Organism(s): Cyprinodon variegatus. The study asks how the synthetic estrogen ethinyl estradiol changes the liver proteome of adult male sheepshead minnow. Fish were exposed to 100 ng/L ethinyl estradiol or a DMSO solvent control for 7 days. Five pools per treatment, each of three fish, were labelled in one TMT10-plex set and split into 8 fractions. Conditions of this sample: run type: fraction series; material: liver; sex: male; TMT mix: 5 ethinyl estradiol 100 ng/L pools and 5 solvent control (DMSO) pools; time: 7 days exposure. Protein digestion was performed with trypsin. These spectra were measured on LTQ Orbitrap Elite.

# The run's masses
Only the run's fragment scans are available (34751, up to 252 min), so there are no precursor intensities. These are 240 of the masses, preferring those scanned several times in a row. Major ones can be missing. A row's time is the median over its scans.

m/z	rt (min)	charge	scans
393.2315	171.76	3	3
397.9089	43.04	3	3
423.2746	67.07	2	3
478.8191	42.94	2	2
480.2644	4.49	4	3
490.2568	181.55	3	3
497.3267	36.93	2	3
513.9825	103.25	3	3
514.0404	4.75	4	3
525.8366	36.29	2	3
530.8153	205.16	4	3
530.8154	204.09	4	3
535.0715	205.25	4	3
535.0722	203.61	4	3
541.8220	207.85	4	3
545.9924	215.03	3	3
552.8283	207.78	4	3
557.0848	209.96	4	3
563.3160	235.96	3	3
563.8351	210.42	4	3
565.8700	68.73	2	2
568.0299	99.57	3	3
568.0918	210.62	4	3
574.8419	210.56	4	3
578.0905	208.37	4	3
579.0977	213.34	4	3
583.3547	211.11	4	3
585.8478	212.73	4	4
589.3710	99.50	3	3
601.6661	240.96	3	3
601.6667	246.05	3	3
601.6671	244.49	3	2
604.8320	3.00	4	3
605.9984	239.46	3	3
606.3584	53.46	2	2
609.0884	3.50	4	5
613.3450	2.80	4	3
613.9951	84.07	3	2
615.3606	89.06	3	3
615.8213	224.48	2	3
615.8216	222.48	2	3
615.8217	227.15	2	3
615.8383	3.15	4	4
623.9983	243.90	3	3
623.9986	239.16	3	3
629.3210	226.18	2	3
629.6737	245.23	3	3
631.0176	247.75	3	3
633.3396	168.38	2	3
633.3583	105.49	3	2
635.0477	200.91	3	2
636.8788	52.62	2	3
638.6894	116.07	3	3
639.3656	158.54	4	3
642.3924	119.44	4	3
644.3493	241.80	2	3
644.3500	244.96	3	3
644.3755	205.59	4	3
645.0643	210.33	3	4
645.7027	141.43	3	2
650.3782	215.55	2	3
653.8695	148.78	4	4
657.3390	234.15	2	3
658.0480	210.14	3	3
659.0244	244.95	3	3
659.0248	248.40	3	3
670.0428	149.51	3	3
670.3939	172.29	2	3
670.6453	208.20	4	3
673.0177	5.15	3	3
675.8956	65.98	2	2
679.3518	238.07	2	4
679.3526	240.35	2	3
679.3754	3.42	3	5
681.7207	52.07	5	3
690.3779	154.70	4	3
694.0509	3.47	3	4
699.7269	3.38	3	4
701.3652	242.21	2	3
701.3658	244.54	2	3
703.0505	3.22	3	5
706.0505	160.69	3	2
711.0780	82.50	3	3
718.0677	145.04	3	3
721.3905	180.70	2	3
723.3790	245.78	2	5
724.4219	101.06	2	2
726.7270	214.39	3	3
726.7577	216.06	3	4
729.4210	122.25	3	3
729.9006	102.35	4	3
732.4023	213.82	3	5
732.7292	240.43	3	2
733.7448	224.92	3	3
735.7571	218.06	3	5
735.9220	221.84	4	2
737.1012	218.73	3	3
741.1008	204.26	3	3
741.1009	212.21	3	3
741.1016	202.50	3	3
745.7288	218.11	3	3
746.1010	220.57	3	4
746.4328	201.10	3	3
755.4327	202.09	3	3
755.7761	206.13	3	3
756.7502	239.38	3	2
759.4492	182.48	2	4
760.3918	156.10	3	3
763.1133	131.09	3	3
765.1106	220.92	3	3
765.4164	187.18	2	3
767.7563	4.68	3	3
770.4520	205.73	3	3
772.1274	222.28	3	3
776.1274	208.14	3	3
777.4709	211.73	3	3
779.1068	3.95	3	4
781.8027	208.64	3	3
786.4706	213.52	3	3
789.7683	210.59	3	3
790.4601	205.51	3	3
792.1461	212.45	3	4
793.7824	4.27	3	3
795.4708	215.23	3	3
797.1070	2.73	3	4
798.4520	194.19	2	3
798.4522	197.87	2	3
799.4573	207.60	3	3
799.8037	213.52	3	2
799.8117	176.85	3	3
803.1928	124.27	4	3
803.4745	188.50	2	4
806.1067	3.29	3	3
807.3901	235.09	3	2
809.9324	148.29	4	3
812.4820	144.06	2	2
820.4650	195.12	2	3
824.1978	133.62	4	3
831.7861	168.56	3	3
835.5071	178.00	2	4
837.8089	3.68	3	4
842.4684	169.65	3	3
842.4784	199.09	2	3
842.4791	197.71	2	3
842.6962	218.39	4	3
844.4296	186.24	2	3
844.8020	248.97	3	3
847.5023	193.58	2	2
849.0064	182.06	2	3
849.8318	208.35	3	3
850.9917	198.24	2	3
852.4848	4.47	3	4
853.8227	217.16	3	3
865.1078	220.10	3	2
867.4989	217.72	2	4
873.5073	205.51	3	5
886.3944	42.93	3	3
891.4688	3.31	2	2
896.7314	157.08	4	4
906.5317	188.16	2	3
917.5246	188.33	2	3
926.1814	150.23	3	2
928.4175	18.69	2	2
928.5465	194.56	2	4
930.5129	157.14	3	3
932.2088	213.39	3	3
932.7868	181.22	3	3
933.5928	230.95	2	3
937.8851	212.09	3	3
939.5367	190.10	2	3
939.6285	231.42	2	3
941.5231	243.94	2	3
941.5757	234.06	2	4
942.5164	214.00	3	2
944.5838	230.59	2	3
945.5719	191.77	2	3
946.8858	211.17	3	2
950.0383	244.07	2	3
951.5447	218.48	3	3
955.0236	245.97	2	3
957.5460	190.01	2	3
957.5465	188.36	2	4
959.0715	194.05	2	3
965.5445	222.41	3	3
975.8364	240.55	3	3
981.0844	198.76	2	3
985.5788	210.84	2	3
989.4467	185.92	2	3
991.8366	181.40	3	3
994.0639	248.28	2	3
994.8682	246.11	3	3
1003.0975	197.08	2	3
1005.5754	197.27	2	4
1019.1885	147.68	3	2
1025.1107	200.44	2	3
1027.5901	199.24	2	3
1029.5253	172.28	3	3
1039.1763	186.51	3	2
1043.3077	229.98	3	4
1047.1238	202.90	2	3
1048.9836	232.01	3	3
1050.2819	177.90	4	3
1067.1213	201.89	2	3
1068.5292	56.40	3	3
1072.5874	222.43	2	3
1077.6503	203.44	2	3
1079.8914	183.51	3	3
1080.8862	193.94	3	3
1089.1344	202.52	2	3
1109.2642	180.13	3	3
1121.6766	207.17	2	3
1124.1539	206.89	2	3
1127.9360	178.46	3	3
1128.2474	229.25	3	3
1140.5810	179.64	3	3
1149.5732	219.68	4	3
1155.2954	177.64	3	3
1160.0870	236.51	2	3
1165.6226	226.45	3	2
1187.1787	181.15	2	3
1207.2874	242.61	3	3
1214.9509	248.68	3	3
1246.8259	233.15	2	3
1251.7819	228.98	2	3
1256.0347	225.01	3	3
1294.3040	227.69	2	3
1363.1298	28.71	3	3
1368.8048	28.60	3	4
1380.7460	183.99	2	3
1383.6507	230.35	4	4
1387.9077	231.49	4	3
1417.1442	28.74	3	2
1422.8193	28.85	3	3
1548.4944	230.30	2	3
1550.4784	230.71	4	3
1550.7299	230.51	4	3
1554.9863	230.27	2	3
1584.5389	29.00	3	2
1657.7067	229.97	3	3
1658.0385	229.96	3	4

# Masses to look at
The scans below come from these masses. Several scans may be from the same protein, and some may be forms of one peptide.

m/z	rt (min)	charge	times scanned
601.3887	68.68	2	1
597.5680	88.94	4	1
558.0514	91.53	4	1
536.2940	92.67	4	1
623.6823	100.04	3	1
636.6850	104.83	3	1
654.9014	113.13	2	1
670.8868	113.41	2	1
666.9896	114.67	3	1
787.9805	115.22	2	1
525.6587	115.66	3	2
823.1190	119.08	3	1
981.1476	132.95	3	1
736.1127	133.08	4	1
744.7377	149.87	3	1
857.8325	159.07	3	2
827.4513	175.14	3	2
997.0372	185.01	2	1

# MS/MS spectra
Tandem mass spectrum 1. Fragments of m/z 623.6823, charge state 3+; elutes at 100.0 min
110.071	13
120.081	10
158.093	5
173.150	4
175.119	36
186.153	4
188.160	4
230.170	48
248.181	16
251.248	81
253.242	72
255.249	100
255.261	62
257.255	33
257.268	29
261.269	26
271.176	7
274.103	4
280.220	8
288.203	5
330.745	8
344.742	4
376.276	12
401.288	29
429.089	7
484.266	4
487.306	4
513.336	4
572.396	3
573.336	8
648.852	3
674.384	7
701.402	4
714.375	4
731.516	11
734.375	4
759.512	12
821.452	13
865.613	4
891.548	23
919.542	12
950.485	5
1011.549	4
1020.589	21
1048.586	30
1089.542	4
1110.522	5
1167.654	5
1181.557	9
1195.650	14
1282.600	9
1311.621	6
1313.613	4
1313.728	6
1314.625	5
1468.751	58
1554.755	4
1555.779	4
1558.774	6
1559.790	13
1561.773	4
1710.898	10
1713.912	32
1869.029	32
Assigned peaks:
y1 175.119
y2 288.203
y3 401.288
y5 573.336
y6 674.384
y7 821.452
y8 950.485
y9 1110.522
y10 1181.557
y11 1282.600
b2^2+ 344.742
b3 759.512
b4 919.542
b5 1048.586
b6 1195.650
b7^2+ 648.852
b9 1468.751
y1-17 158.093
y2-17 271.176
a3 731.516
a4 891.548
a5 1020.589
a6 1167.654
p 1869.029
internal TGD 274.103
imm F 120.081
cleaved tag 230.170
Peptide call: [+229.1629]-K[+229.1629]TAC[+57.0215]EFTGDILR (0.99)

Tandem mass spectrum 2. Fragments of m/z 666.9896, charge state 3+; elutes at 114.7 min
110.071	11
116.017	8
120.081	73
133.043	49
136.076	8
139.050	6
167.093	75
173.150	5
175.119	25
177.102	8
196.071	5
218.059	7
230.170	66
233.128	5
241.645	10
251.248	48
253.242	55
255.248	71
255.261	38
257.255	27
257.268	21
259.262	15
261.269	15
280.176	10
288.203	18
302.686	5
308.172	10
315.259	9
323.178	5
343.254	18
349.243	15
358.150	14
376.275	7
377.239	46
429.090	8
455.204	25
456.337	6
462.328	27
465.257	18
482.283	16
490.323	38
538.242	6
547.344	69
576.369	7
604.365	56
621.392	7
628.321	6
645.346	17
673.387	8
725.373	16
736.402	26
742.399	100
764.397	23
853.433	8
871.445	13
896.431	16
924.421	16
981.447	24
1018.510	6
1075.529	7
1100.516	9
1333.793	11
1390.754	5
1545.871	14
Assigned peaks:
y1 175.119
y2 288.203
y3 482.283
y3^2+ 241.645
y4 645.346
y4^2+ 323.178
y5 742.399
y6 871.445
y7 1018.510
y8 1075.529
b1 377.239
b2 490.323
b3 547.344
b4 604.365
b5 764.397
b6 924.421
b7 981.447
y3-17 465.257
y4-17 628.321
y5-17 725.373
y6-18 853.433
a1 349.243
a2 462.328
a4 576.369
a5 736.402
a6 896.431
internal GC[+57.0215] 218.059
internal H[+57.0215]I-28 280.176
internal H[+57.0215]I 308.172
internal YH[+57.0215] 358.150
internal PYH[+57.0215] 455.204
imm H 110.071
imm F 120.081
imm C(cam) 133.043
imm Y 136.076
cleaved tag 230.170
Peptide call: [+229.1629]-FIGGC[+57.0215]C[+57.0215]GFEPYH[+57.0215]IR (0.90)

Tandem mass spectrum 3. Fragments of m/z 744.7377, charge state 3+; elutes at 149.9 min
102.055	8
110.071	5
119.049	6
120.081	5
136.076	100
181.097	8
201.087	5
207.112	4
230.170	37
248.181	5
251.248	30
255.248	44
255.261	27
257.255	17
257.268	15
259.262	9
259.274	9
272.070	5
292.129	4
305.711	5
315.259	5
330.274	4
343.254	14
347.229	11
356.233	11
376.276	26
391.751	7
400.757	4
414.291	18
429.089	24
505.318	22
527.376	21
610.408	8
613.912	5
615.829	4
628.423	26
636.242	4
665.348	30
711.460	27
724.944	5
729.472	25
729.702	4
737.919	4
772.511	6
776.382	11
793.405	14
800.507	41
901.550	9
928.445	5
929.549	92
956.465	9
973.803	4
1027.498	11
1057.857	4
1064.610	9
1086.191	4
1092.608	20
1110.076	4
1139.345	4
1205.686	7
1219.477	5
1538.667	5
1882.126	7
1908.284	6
Assigned peaks:
y1 376.276
y2 505.318
y3 665.348
y4 793.405
y5 956.465
y6 1027.498
b1 343.254
b2 414.291
b3 527.376
b4 628.423
b5 729.472
b6 800.507
b7 929.549
b8 1092.608
b9 1205.686
y4-17 776.382
b4-18 610.408
b5-18 711.460
a1 315.259
a6 772.511
a7 901.550
internal AE 201.087
internal YQ 292.129
imm E 102.055
imm Y 136.076
cleaved tag 230.170
Peptide call: [+229.1629]-LALTTAEYLAYQC[+57.0215]EK[+229.1629] (0.99)

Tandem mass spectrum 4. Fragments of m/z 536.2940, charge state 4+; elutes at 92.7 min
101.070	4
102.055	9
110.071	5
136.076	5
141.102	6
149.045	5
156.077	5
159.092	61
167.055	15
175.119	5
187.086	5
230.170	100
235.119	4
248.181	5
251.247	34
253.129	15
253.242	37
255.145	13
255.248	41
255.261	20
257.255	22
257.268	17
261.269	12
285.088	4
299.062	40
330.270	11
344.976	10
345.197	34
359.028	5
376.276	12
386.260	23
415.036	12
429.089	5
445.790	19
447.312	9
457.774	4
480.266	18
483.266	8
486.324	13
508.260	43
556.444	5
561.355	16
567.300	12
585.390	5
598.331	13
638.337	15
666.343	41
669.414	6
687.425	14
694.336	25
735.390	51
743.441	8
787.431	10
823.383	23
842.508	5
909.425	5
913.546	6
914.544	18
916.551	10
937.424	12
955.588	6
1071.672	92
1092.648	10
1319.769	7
Assigned peaks:
y1 156.077
y2 253.129
y5 567.300
y6 638.337
y7 735.390
y8 1092.648
y10 1319.769
b1 345.197
b2 508.260
b3 694.336
b4 823.383
b5 937.424
y2-18 235.119
a2 480.266
a3 666.343
a5 909.425
internal PATGR 483.266
internal NLK[+229.1629] 585.390
imm E 102.055
imm H 110.071
imm Y 136.076
imm W 159.092
cleaved tag 230.170
Peptide call: [+229.1629]-DYWENLK[+229.1629]PATGRPH (0.99)

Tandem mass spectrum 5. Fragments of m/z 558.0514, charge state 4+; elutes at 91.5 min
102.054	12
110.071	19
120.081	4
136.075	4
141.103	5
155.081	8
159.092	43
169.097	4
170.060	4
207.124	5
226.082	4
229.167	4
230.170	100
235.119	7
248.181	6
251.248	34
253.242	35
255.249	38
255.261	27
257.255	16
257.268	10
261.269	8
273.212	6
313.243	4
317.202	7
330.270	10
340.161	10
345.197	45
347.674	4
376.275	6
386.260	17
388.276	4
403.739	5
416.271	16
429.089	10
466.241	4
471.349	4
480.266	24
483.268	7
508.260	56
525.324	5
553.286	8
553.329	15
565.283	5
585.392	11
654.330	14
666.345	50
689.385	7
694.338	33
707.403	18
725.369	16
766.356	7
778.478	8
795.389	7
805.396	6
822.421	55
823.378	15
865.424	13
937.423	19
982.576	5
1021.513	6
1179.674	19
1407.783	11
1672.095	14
Against scan 4, this peptide measures about 87.03 Da heavier. Recurring here: that scan's b1, b2, b3, b4 and b5. Moved by the same mass: scan 4's y2 to 340.161 (y3 here), y5 to 654.330 (y6 here), y6 to 725.369 (y7 here), y7 to 822.421 (y8 here), y8 to 1179.674 (y9 here).
Assigned peaks:
y3 340.161
y5 553.286
y6 654.330
y7 725.369
y8 822.421
y9 1179.674
b1 345.197
b2 508.260
b3 694.338
b4 823.378
b5 937.423
b7 1407.783
y8-17 805.396
a1 317.202
a2 480.266
a3 666.345
a4 795.389
internal PA-28 141.103
internal PA 169.097
internal PH-28 207.124
internal PH 235.119
internal LK[+229.1629] 471.349
internal PATGR 483.268
internal NLK[+229.1629] 585.392
imm E 102.054
imm H 110.071
imm Y 136.075
imm W 159.092
cleaved tag 230.170
Peptide call: [+229.1629]-DYWENLK[+229.1629]PATGRPHS (0.99)

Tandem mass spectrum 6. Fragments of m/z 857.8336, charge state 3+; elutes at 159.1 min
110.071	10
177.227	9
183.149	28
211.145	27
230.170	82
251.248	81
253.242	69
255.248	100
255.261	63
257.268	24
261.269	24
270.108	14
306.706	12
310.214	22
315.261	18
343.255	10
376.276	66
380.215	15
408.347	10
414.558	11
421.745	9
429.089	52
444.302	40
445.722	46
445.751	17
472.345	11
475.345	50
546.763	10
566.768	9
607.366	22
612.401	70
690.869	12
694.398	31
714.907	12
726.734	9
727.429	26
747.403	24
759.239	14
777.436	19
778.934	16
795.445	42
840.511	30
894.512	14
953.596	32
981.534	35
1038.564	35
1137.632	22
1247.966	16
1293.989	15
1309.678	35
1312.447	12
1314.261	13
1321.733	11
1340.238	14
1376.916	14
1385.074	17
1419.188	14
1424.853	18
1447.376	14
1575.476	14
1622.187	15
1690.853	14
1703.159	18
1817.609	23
Assigned peaks:
y1 376.276
y2 475.345
y3 612.401
y3^2+ 306.706
y4 727.429
y5 840.511
y6 953.596
b1 343.255
b2 444.302
b3 607.366
b4 694.398
b5 795.445
b6 894.512
b7 981.534
b8 1038.564
b9 1137.632
b11 1309.678
b5-18 777.436
a1 315.261
internal N[+0.9840]GP 270.108
internal PLV 310.214
imm H 110.071
cleaved tag 230.170
Peptide call: [+229.1629]-LTYSTVSGVN[+0.9840]GPLVILDHVK[+229.1629] (0.90)

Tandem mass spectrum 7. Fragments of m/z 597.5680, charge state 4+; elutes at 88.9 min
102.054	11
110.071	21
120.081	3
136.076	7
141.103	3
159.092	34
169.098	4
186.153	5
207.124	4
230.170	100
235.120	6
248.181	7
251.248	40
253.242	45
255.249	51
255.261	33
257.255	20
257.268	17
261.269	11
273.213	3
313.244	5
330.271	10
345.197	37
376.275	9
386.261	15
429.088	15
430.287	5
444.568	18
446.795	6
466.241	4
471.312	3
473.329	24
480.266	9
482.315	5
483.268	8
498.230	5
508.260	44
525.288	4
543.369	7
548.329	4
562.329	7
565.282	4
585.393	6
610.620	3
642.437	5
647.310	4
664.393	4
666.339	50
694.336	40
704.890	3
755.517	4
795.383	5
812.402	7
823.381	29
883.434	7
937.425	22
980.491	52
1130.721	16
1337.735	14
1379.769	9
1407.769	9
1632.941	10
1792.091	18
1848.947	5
Relative to scan 5, this peptide measures about 158.07 Da heavier. The peaks in common include that scan's b1, b2, b3, b4, b5 and b7. Shifted by that mass: scan 5's y3 to 498.230 (y5 here), y6 to 812.402 (y8 here), y7 to 883.434 (y9 here), y8 to 980.491 (y10 here), y9 to 1337.735 (y11 here).
Assigned peaks:
y5 498.230
y8 812.402
y9 883.434
y10 980.491
y11 1337.735
b1 345.197
b2 508.260
b3 694.336
b4 823.381
b5 937.425
b7 1407.769
a2 480.266
a3 666.339
a4 795.383
a7 1379.769
internal PATGR 483.268
internal NLK[+229.1629] 585.393
imm E 102.054
imm H 110.071
imm Y 136.076
imm W 159.092
cleaved tag 230.170
Peptide call: [+229.1629]-DYWENLK[+229.1629]PATGRPHSAS (0.99)

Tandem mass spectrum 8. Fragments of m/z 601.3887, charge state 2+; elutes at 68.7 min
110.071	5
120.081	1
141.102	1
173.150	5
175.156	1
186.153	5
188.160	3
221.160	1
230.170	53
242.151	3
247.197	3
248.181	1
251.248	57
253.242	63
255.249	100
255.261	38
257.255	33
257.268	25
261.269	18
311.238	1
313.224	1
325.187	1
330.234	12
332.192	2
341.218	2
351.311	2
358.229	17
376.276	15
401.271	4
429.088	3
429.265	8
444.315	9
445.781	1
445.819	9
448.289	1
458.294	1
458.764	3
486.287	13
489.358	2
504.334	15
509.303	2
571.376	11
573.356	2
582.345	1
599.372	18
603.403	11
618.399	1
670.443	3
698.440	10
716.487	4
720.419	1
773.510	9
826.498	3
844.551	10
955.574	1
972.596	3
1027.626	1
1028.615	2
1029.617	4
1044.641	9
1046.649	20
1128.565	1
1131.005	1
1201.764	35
Assigned peaks:
y1 376.276
y2 504.334
y3 603.403
y4 716.487
y5 773.510
y6 844.551
b1 358.229
b2 429.265
b3 486.287
b4 599.372
b5 698.440
b6 826.498
b4-17 582.345
a1 330.234
a2 401.271
a3 458.294
a4 571.376
a5 670.443
p 1201.764
internal AGL 242.151
internal LVQ 341.218
cleaved tag 230.170
Peptide call: [+229.1629]-QAGLVQK[+229.1629] (0.99)

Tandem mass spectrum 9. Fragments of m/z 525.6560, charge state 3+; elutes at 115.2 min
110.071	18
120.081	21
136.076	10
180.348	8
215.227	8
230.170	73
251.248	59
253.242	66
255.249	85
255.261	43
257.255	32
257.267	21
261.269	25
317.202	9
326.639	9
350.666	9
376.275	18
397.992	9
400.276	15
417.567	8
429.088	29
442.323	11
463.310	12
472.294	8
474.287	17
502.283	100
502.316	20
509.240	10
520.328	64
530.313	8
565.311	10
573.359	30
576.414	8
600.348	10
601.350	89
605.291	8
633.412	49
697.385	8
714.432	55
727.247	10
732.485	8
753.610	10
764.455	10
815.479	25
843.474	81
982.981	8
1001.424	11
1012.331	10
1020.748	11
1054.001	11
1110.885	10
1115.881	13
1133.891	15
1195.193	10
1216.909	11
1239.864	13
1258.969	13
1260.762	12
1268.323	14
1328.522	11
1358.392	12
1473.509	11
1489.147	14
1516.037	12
Assigned peaks:
y1 376.275
y2 463.310
y3 520.328
y4 633.412
y5 732.485
b1 317.202
b3 502.283
b4 601.350
b5 714.432
b6 843.474
y3-18 502.316
a3 474.287
a4 573.359
a6 815.479
cleaved tag 230.170
Peptide call: [+229.1629]-SGQVLEVIGSK[+229.1629] (0.99)

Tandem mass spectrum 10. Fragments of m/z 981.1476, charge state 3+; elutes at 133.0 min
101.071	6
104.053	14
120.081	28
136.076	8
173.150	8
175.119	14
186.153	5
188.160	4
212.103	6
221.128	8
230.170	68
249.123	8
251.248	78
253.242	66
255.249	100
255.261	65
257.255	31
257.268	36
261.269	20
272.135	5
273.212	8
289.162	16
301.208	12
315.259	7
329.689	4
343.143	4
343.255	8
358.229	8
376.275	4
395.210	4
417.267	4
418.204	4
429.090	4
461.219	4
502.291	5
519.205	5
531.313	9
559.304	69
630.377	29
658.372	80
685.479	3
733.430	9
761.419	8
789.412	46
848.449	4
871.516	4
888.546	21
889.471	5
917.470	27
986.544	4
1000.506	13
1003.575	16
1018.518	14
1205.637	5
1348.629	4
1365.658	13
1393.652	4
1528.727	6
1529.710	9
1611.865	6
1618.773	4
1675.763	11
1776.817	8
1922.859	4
Assigned peaks:
y1 175.119
y2 289.162
y3 418.204
y5 888.546
y6 1003.575
y6^2+ 502.291
y8 1205.637
y9 1365.658
y10 1528.727
b1 301.208
b2 358.229
b4 559.304
b5 658.372
b6 789.412
b7 917.470
b8 1018.518
y2-17 272.135
y5-17 871.516
y6-17 986.544
y9-17 1348.629
b8-18 1000.506
a1 273.212
a3 417.267
a4 531.313
a5 630.377
a6 761.419
a7 889.471
internal TF-28 221.128
internal TF 249.123
imm Q 101.071
imm M 104.053
imm F 120.081
imm Y 136.076
cleaved tag 230.170
Peptide call: [+229.1629]-AGSNVMQTFTFYC[+57.0215]SDDK[+229.1629]LENR (0.99)

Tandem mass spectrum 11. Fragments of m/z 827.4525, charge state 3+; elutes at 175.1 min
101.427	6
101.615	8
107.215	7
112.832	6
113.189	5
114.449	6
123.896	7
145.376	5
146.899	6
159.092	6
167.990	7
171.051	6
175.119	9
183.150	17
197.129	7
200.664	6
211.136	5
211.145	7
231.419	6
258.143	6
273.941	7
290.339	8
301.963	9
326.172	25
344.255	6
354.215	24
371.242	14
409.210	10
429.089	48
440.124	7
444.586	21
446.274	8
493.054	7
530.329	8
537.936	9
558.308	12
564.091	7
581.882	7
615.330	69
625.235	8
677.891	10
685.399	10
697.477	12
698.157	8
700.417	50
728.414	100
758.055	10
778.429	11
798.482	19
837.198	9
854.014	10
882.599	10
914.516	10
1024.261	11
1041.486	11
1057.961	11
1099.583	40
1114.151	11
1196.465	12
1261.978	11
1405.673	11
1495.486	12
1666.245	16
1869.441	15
Assigned peaks:
y1 175.119
y3 371.242
y6 685.399
y7 798.482
y9 1099.583
b4 558.308
b5 615.330
b6 728.414
y3-17 354.215
a6 700.417
internal SGL 258.143
internal PID 326.172
imm W 159.092
Peptide call: [+229.1629]-GSPSGLPIDTVQWDLSNLPVR (0.90)

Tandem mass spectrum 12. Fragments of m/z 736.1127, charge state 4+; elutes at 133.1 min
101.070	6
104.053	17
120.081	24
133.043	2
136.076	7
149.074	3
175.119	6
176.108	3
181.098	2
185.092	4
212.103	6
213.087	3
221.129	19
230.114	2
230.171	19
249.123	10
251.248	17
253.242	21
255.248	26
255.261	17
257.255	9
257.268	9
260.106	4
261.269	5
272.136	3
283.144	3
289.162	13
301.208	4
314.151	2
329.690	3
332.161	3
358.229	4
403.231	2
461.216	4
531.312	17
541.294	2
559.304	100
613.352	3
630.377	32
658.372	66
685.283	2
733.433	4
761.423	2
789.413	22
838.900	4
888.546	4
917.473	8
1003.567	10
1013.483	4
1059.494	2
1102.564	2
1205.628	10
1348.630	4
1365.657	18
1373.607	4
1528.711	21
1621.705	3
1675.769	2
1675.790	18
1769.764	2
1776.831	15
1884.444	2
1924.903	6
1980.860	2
Same neutral mass as scan 10, in a different charge state and at about the same time. Recurring here: scan 10's b7, y1, y2, y5, y6, y8, y9 and y10.
Assigned peaks:
y1 175.119
y2 289.162
y5 888.546
y6 1003.567
y8 1205.628
y9 1365.657
y10 1528.711
y11 1675.790
y12 1776.831
b1 301.208
b2 358.229
b4 559.304
b5 658.372
b6 789.413
b7 917.473
y2-17 272.136
y9-17 1348.630
b4-18 541.294
a4 531.312
a5 630.377
a6 761.423
internal QT-18 212.103
internal TF-28 221.129
internal QT 230.114
internal TF 249.123
internal MQ 260.106
imm Q 101.070
imm M 104.053
imm F 120.081
imm C(cam) 133.043
imm Y 136.076
cleaved tag 230.171
Peptide call: [+229.1629]-AGSNVMQTFTFYC[+57.0215]SDDK[+229.1629]LENR (0.99)

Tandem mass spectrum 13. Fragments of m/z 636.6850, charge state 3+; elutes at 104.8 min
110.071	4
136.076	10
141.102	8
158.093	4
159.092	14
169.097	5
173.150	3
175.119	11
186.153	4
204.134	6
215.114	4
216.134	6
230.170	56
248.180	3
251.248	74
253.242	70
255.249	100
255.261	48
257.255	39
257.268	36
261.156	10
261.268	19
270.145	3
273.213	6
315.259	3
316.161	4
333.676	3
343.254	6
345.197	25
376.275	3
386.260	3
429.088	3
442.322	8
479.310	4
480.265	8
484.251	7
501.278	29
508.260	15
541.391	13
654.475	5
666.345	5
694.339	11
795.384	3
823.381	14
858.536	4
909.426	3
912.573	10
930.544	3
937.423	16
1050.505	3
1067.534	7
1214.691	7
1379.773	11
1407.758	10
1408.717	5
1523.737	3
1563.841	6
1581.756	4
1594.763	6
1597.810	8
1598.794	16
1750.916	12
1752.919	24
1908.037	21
Compared with scan 4, the neutral mass is about 234.11 Da lighter. The peaks in common include scan 4's b1, b2, b3, b4 and b5. Shifted by that mass: scan 4's y7 to 501.278 (y5 here), y8 to 858.536 (y6 here).
Assigned peaks:
y1 175.119
y5 501.278
y6 858.536
y11 1563.841
b1 345.197
b2 508.260
b3 694.339
b4 823.381
b5 937.423
b6 1050.505
b7 1407.758
y1-17 158.093
y2-17 215.114
y3-17 316.161
y5-17 484.251
a2 480.265
a3 666.345
a4 795.384
a5 909.426
a7 1379.773
p 1908.037
internal PAT 270.145
imm Y 136.076
imm W 159.092
cleaved tag 230.170
Peptide call: [+229.1629]-DYWENLK[+229.1629]PATGR (0.99)

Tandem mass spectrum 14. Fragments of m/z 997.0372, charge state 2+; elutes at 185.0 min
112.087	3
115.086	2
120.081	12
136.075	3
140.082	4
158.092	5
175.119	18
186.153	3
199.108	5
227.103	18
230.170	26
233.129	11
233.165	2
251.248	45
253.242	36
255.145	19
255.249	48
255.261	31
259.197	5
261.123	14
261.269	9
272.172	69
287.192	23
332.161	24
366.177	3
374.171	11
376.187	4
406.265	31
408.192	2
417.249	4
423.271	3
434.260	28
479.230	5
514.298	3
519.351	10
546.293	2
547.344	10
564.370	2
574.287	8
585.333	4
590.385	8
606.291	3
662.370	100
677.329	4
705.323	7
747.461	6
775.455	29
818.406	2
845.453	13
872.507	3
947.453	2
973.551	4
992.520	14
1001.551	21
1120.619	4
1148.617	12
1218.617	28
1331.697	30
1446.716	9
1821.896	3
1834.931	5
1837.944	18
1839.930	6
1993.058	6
Assigned peaks:
y1 175.119
y2 272.172
y4 514.298
y5 585.333
y7 845.453
y8 992.520
y10 1218.617
y11 1331.697
y12 1446.716
b1 287.192
b2 434.260
b3 547.344
b4 662.370
b5 775.455
b6 872.507
b7 1001.551
b8 1148.617
y1-17 158.092
y2-17 255.145
a1 259.197
a2 406.265
a3 519.351
a5 747.461
a7 973.551
a8 1120.619
p 1993.058
internal PE-28 199.108
internal PE 227.103
internal PY-28 233.129
internal PY 261.123
internal PYA 332.161
internal PEF 374.171
internal FID 376.187
internal FPY 408.192
internal FPYA 479.230
internal PYALE 574.287
internal PEFPYA 705.323
imm R-17 112.087
imm F 120.081
imm Y 136.075
cleaved tag 230.170
Peptide call: [+229.1629]-GFIDLPEFPYALEPR (0.99)

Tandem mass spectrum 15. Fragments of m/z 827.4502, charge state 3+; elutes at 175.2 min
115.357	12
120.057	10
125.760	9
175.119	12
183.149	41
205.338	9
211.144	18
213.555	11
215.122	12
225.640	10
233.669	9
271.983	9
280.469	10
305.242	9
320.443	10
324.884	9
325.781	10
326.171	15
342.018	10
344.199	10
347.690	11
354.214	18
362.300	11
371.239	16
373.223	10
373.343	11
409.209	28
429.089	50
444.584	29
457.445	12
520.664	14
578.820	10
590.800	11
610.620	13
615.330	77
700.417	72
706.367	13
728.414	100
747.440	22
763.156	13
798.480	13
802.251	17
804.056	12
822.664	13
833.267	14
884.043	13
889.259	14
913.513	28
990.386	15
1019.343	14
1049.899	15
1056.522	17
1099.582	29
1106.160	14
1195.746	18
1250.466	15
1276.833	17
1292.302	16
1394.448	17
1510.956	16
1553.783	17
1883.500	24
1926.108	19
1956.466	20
Same precursor as scan 11 and at about the same time. Shared peaks include scan 11's b5, b6, y1, y3, y7 and y9.
Assigned peaks:
y1 175.119
y3 371.239
y7 798.480
y8 913.513
y9 1099.582
b5 615.330
b6 728.414
y3-17 354.214
a6 700.417
internal PID 326.171
Peptide call: [+229.1629]-GSPSGLPIDTVQWDLSNLPVR (0.90)

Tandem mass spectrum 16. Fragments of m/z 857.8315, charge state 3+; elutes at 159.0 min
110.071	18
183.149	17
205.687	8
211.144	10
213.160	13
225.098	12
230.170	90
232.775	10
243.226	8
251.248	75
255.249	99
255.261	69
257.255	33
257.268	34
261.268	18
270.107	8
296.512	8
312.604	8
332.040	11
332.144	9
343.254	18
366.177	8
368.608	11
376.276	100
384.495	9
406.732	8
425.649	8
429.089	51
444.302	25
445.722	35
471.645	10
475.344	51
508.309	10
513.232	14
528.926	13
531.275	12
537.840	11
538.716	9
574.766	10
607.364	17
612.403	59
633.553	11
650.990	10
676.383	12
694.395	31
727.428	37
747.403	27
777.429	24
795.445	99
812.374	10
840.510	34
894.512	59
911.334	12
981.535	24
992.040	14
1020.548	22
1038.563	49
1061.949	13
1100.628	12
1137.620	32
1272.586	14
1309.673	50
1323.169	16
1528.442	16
Same precursor as scan 6 and at about the same time. The peaks in common include that scan's b8, b9, b11, y1, y2, y3, y4 and y5.
Assigned peaks:
y1 376.276
y2 475.344
y3 612.403
y4 727.428
y5 840.510
b1 343.254
b2 444.302
b3 607.364
b4 694.395
b5 795.445
b6 894.512
b7 981.535
b8 1038.563
b9 1137.620
b11 1309.673
b4-18 676.383
b5-18 777.429
b8-18 1020.548
internal PL-28 183.149
internal PL 211.144
internal LV 213.160
internal N[+0.9840]GP 270.107
internal LDH 366.177
imm H 110.071
cleaved tag 230.170
Peptide call: [+229.1629]-LTYSTVSGVN[+0.9840]GPLVILDHVK[+229.1629] (0.90)

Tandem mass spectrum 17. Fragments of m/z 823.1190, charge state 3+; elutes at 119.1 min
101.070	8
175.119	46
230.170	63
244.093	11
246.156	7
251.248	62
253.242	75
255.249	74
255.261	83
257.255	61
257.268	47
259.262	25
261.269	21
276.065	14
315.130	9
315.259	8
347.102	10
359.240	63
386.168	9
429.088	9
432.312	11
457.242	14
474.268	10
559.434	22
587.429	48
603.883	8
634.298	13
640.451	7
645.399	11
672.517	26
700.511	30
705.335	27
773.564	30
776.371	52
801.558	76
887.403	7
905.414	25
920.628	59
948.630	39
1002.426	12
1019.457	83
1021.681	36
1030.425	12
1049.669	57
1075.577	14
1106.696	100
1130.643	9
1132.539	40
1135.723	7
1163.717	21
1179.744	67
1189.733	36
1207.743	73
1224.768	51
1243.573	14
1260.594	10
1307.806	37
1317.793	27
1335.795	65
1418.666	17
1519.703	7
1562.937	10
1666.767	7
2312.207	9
Assigned peaks:
y1 175.119
y2 246.156
y3 359.240
y4 474.268
y5 634.298
y6 705.335
y7 776.371
y8 905.414
y9 1019.457
y10 1132.539
y11 1260.594
y13 1418.666
y14 1519.703
y15 1666.767
b1 587.429
b2 700.511
b3 801.558
b4 948.630
b5 1049.669
b6 1106.696
b7 1207.743
b8 1335.795
b10 1562.937
y4-17 457.242
y8-18 887.403
y9-17 1002.426
y11-17 1243.573
b7-18 1189.733
b8-18 1317.793
a1 559.434
a2 672.517
a3 773.564
a4 920.628
a5 1021.681
a7 1179.744
a8 1307.806
internal NE 244.093
internal C[+57.0215]D 276.065
internal NEA 315.130
internal AC[+57.0215]D 347.102
internal NEAA 386.168
imm Q 101.070
cleaved tag 230.170
Peptide call: [+229.1629]-K[+229.1629]LTFTGTQINEAAC[+57.0215]DLAR (0.99)

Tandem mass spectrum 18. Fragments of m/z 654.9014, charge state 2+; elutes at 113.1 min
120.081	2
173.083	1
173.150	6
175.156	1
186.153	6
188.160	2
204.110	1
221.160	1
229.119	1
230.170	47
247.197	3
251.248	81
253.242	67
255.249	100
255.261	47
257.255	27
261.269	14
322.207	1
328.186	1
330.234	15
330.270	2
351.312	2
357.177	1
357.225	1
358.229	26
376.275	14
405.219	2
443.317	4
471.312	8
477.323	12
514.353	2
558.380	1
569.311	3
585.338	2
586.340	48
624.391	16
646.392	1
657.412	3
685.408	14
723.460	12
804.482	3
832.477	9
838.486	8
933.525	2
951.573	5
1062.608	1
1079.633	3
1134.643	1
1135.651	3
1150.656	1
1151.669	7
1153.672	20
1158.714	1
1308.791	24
Assigned peaks:
y1 376.275
y2 477.323
y3 624.391
y4 723.460
y5 838.486
y6 951.573
b1 358.229
b2 471.312
b3 586.340
b4 685.408
b5 832.477
b6 933.525
b3-17 569.311
a1 330.234
a2 443.317
a4 657.412
a5 804.482
p-17^2+ 646.392
p 1308.791
internal LDV 328.186
imm F 120.081
cleaved tag 230.170
Peptide call: [+229.1629]-QLDVFTK[+229.1629] (0.99)

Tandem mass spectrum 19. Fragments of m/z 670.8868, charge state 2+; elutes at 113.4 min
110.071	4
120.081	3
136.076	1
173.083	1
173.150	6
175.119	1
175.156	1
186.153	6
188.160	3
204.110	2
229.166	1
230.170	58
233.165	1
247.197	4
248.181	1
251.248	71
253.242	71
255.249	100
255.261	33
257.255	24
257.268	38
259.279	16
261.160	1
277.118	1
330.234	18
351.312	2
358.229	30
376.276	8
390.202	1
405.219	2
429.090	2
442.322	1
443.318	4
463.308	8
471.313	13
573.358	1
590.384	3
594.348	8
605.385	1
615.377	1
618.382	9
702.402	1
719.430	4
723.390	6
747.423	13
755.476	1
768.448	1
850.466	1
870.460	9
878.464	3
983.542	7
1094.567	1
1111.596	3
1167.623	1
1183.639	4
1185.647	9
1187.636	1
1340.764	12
Assigned peaks:
y1 376.276
y2 463.308
y3 594.348
y4 723.390
y5 870.460
y6 983.542
b1 358.229
b2 471.313
b3 618.382
b4 747.423
b5 878.464
a1 330.234
a2 443.318
a3 590.384
a4 719.430
a5 850.466
p 1340.764
internal LFE 390.202
imm F 120.081
cleaved tag 230.170
Peptide call: [+229.1629]-QLFEMSK[+229.1629] (0.99)

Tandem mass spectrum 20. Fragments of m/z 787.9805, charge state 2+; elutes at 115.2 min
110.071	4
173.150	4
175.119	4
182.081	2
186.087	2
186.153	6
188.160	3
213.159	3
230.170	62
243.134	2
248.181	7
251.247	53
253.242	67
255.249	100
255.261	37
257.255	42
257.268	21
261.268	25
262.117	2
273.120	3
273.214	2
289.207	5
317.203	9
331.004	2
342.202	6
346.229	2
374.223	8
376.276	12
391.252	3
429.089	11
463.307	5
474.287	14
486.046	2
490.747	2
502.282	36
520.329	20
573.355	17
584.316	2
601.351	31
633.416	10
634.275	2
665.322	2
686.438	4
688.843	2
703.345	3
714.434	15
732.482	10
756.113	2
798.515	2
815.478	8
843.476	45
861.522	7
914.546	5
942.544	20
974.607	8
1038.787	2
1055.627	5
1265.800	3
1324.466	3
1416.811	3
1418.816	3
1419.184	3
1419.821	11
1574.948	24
The same neutral mass as scan 9, in a different charge state and at about the same time. Recurring here: that scan's b4, b5, b6, y1, y2, y3, y4 and y5.
Assigned peaks:
y1 376.276
y2 463.307
y3 520.329
y4 633.416
y5 732.482
y6 861.522
y7 974.607
b1 317.203
b2 374.223
b3 502.282
b4 601.351
b5 714.434
b6 843.476
b7 942.544
b8 1055.627
a1 289.207
a2 346.229
a3 474.287
a4 573.355
a5 686.438
a6 815.478
a7 914.546
p 1574.948
internal VLE 342.202
cleaved tag 230.170
Peptide call: [+229.1629]-SGQVLEVIGSK[+229.1629] (0.99)

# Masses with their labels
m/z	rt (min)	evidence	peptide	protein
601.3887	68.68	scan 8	[+229.1629]-QAGLVQK[+229.1629]	Vacuolar proton pump subunit B (A0A3Q2CKI8)
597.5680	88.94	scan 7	[+229.1629]-DYWENLK[+229.1629]PATGRPHSAS	Betaine-homocysteine methyltransferase (A0A3Q2E1F2)
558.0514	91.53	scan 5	[+229.1629]-DYWENLK[+229.1629]PATGRPHS	Betaine-homocysteine methyltransferase (A0A3Q2E1F2)
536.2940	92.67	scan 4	[+229.1629]-DYWENLK[+229.1629]PATGRPH	Betaine-homocysteine methyltransferase (A0A3Q2E1F2)
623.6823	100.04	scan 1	[+229.1629]-K[+229.1629]TAC[+57.0215]EFTGDILR	Vacuolar proton pump subunit B (A0A3Q2CKI8)
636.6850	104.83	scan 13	[+229.1629]-DYWENLK[+229.1629]PATGR	Betaine-homocysteine methyltransferase (A0A3Q2E1F2)
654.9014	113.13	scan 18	[+229.1629]-QLDVFTK[+229.1629]	Betaine-homocysteine methyltransferase (A0A3Q2E1F2)
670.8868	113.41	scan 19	[+229.1629]-QLFEMSK[+229.1629]	Betaine-homocysteine methyltransferase (A0A3Q2E1F2)
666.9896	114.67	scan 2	[+229.1629]-FIGGC[+57.0215]C[+57.0215]GFEPYH[+57.0215]IR	Betaine-homocysteine methyltransferase (A0A3Q2E1F2)
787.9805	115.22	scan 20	[+229.1629]-SGQVLEVIGSK[+229.1629]	Vacuolar proton pump subunit B (A0A3Q2CKI8)
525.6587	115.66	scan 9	[+229.1629]-SGQVLEVIGSK[+229.1629]	Vacuolar proton pump subunit B (A0A3Q2CKI8)
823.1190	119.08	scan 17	[+229.1629]-K[+229.1629]LTFTGTQINEAAC[+57.0215]DLAR	Betaine-homocysteine methyltransferase (A0A3Q2E1F2)
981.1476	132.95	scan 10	[+229.1629]-AGSNVMQTFTFYC[+57.0215]SDDK[+229.1629]LENR	Betaine-homocysteine methyltransferase (A0A3Q2E1F2)
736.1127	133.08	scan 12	[+229.1629]-AGSNVMQTFTFYC[+57.0215]SDDK[+229.1629]LENR	Betaine-homocysteine methyltransferase (A0A3Q2E1F2)
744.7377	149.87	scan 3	[+229.1629]-LALTTAEYLAYQC[+57.0215]EK[+229.1629]	Vacuolar proton pump subunit B (A0A3Q2CKI8)
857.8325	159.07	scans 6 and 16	[+229.1629]-LTYSTVSGVN[+0.9840]GPLVILDHVK[+229.1629]	Vacuolar proton pump subunit B (A0A3Q2CKI8)
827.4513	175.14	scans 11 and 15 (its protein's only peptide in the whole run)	[+229.1629]-GSPSGLPIDTVQWDLSNLPVR	THUMP domain containing 3 (A0A3Q2FBY0) (rests on one peptide)
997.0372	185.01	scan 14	[+229.1629]-GFIDLPEFPYALEPR	Betaine-homocysteine methyltransferase (A0A3Q2E1F2)

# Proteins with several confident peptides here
- Scans 1, 3, 6, 8, 9, 16 and 20: 5 peptides of Vacuolar proton pump subunit B (A0A3Q2CKI8). These scans cover residues 36-55, 74-84, 100-111, 200-206 and 268-282 of its 503 residues.
- Scans 2, 4, 5, 7, 10, 12, 13, 14, 17, 18 and 19: 10 peptides of Betaine-homocysteine methyltransferase (A0A3Q2E1F2). These scans cover residues 61-81, 84-101, 137-143, 253-267, 288-301, 343-359 and 389-395 of its 397 residues.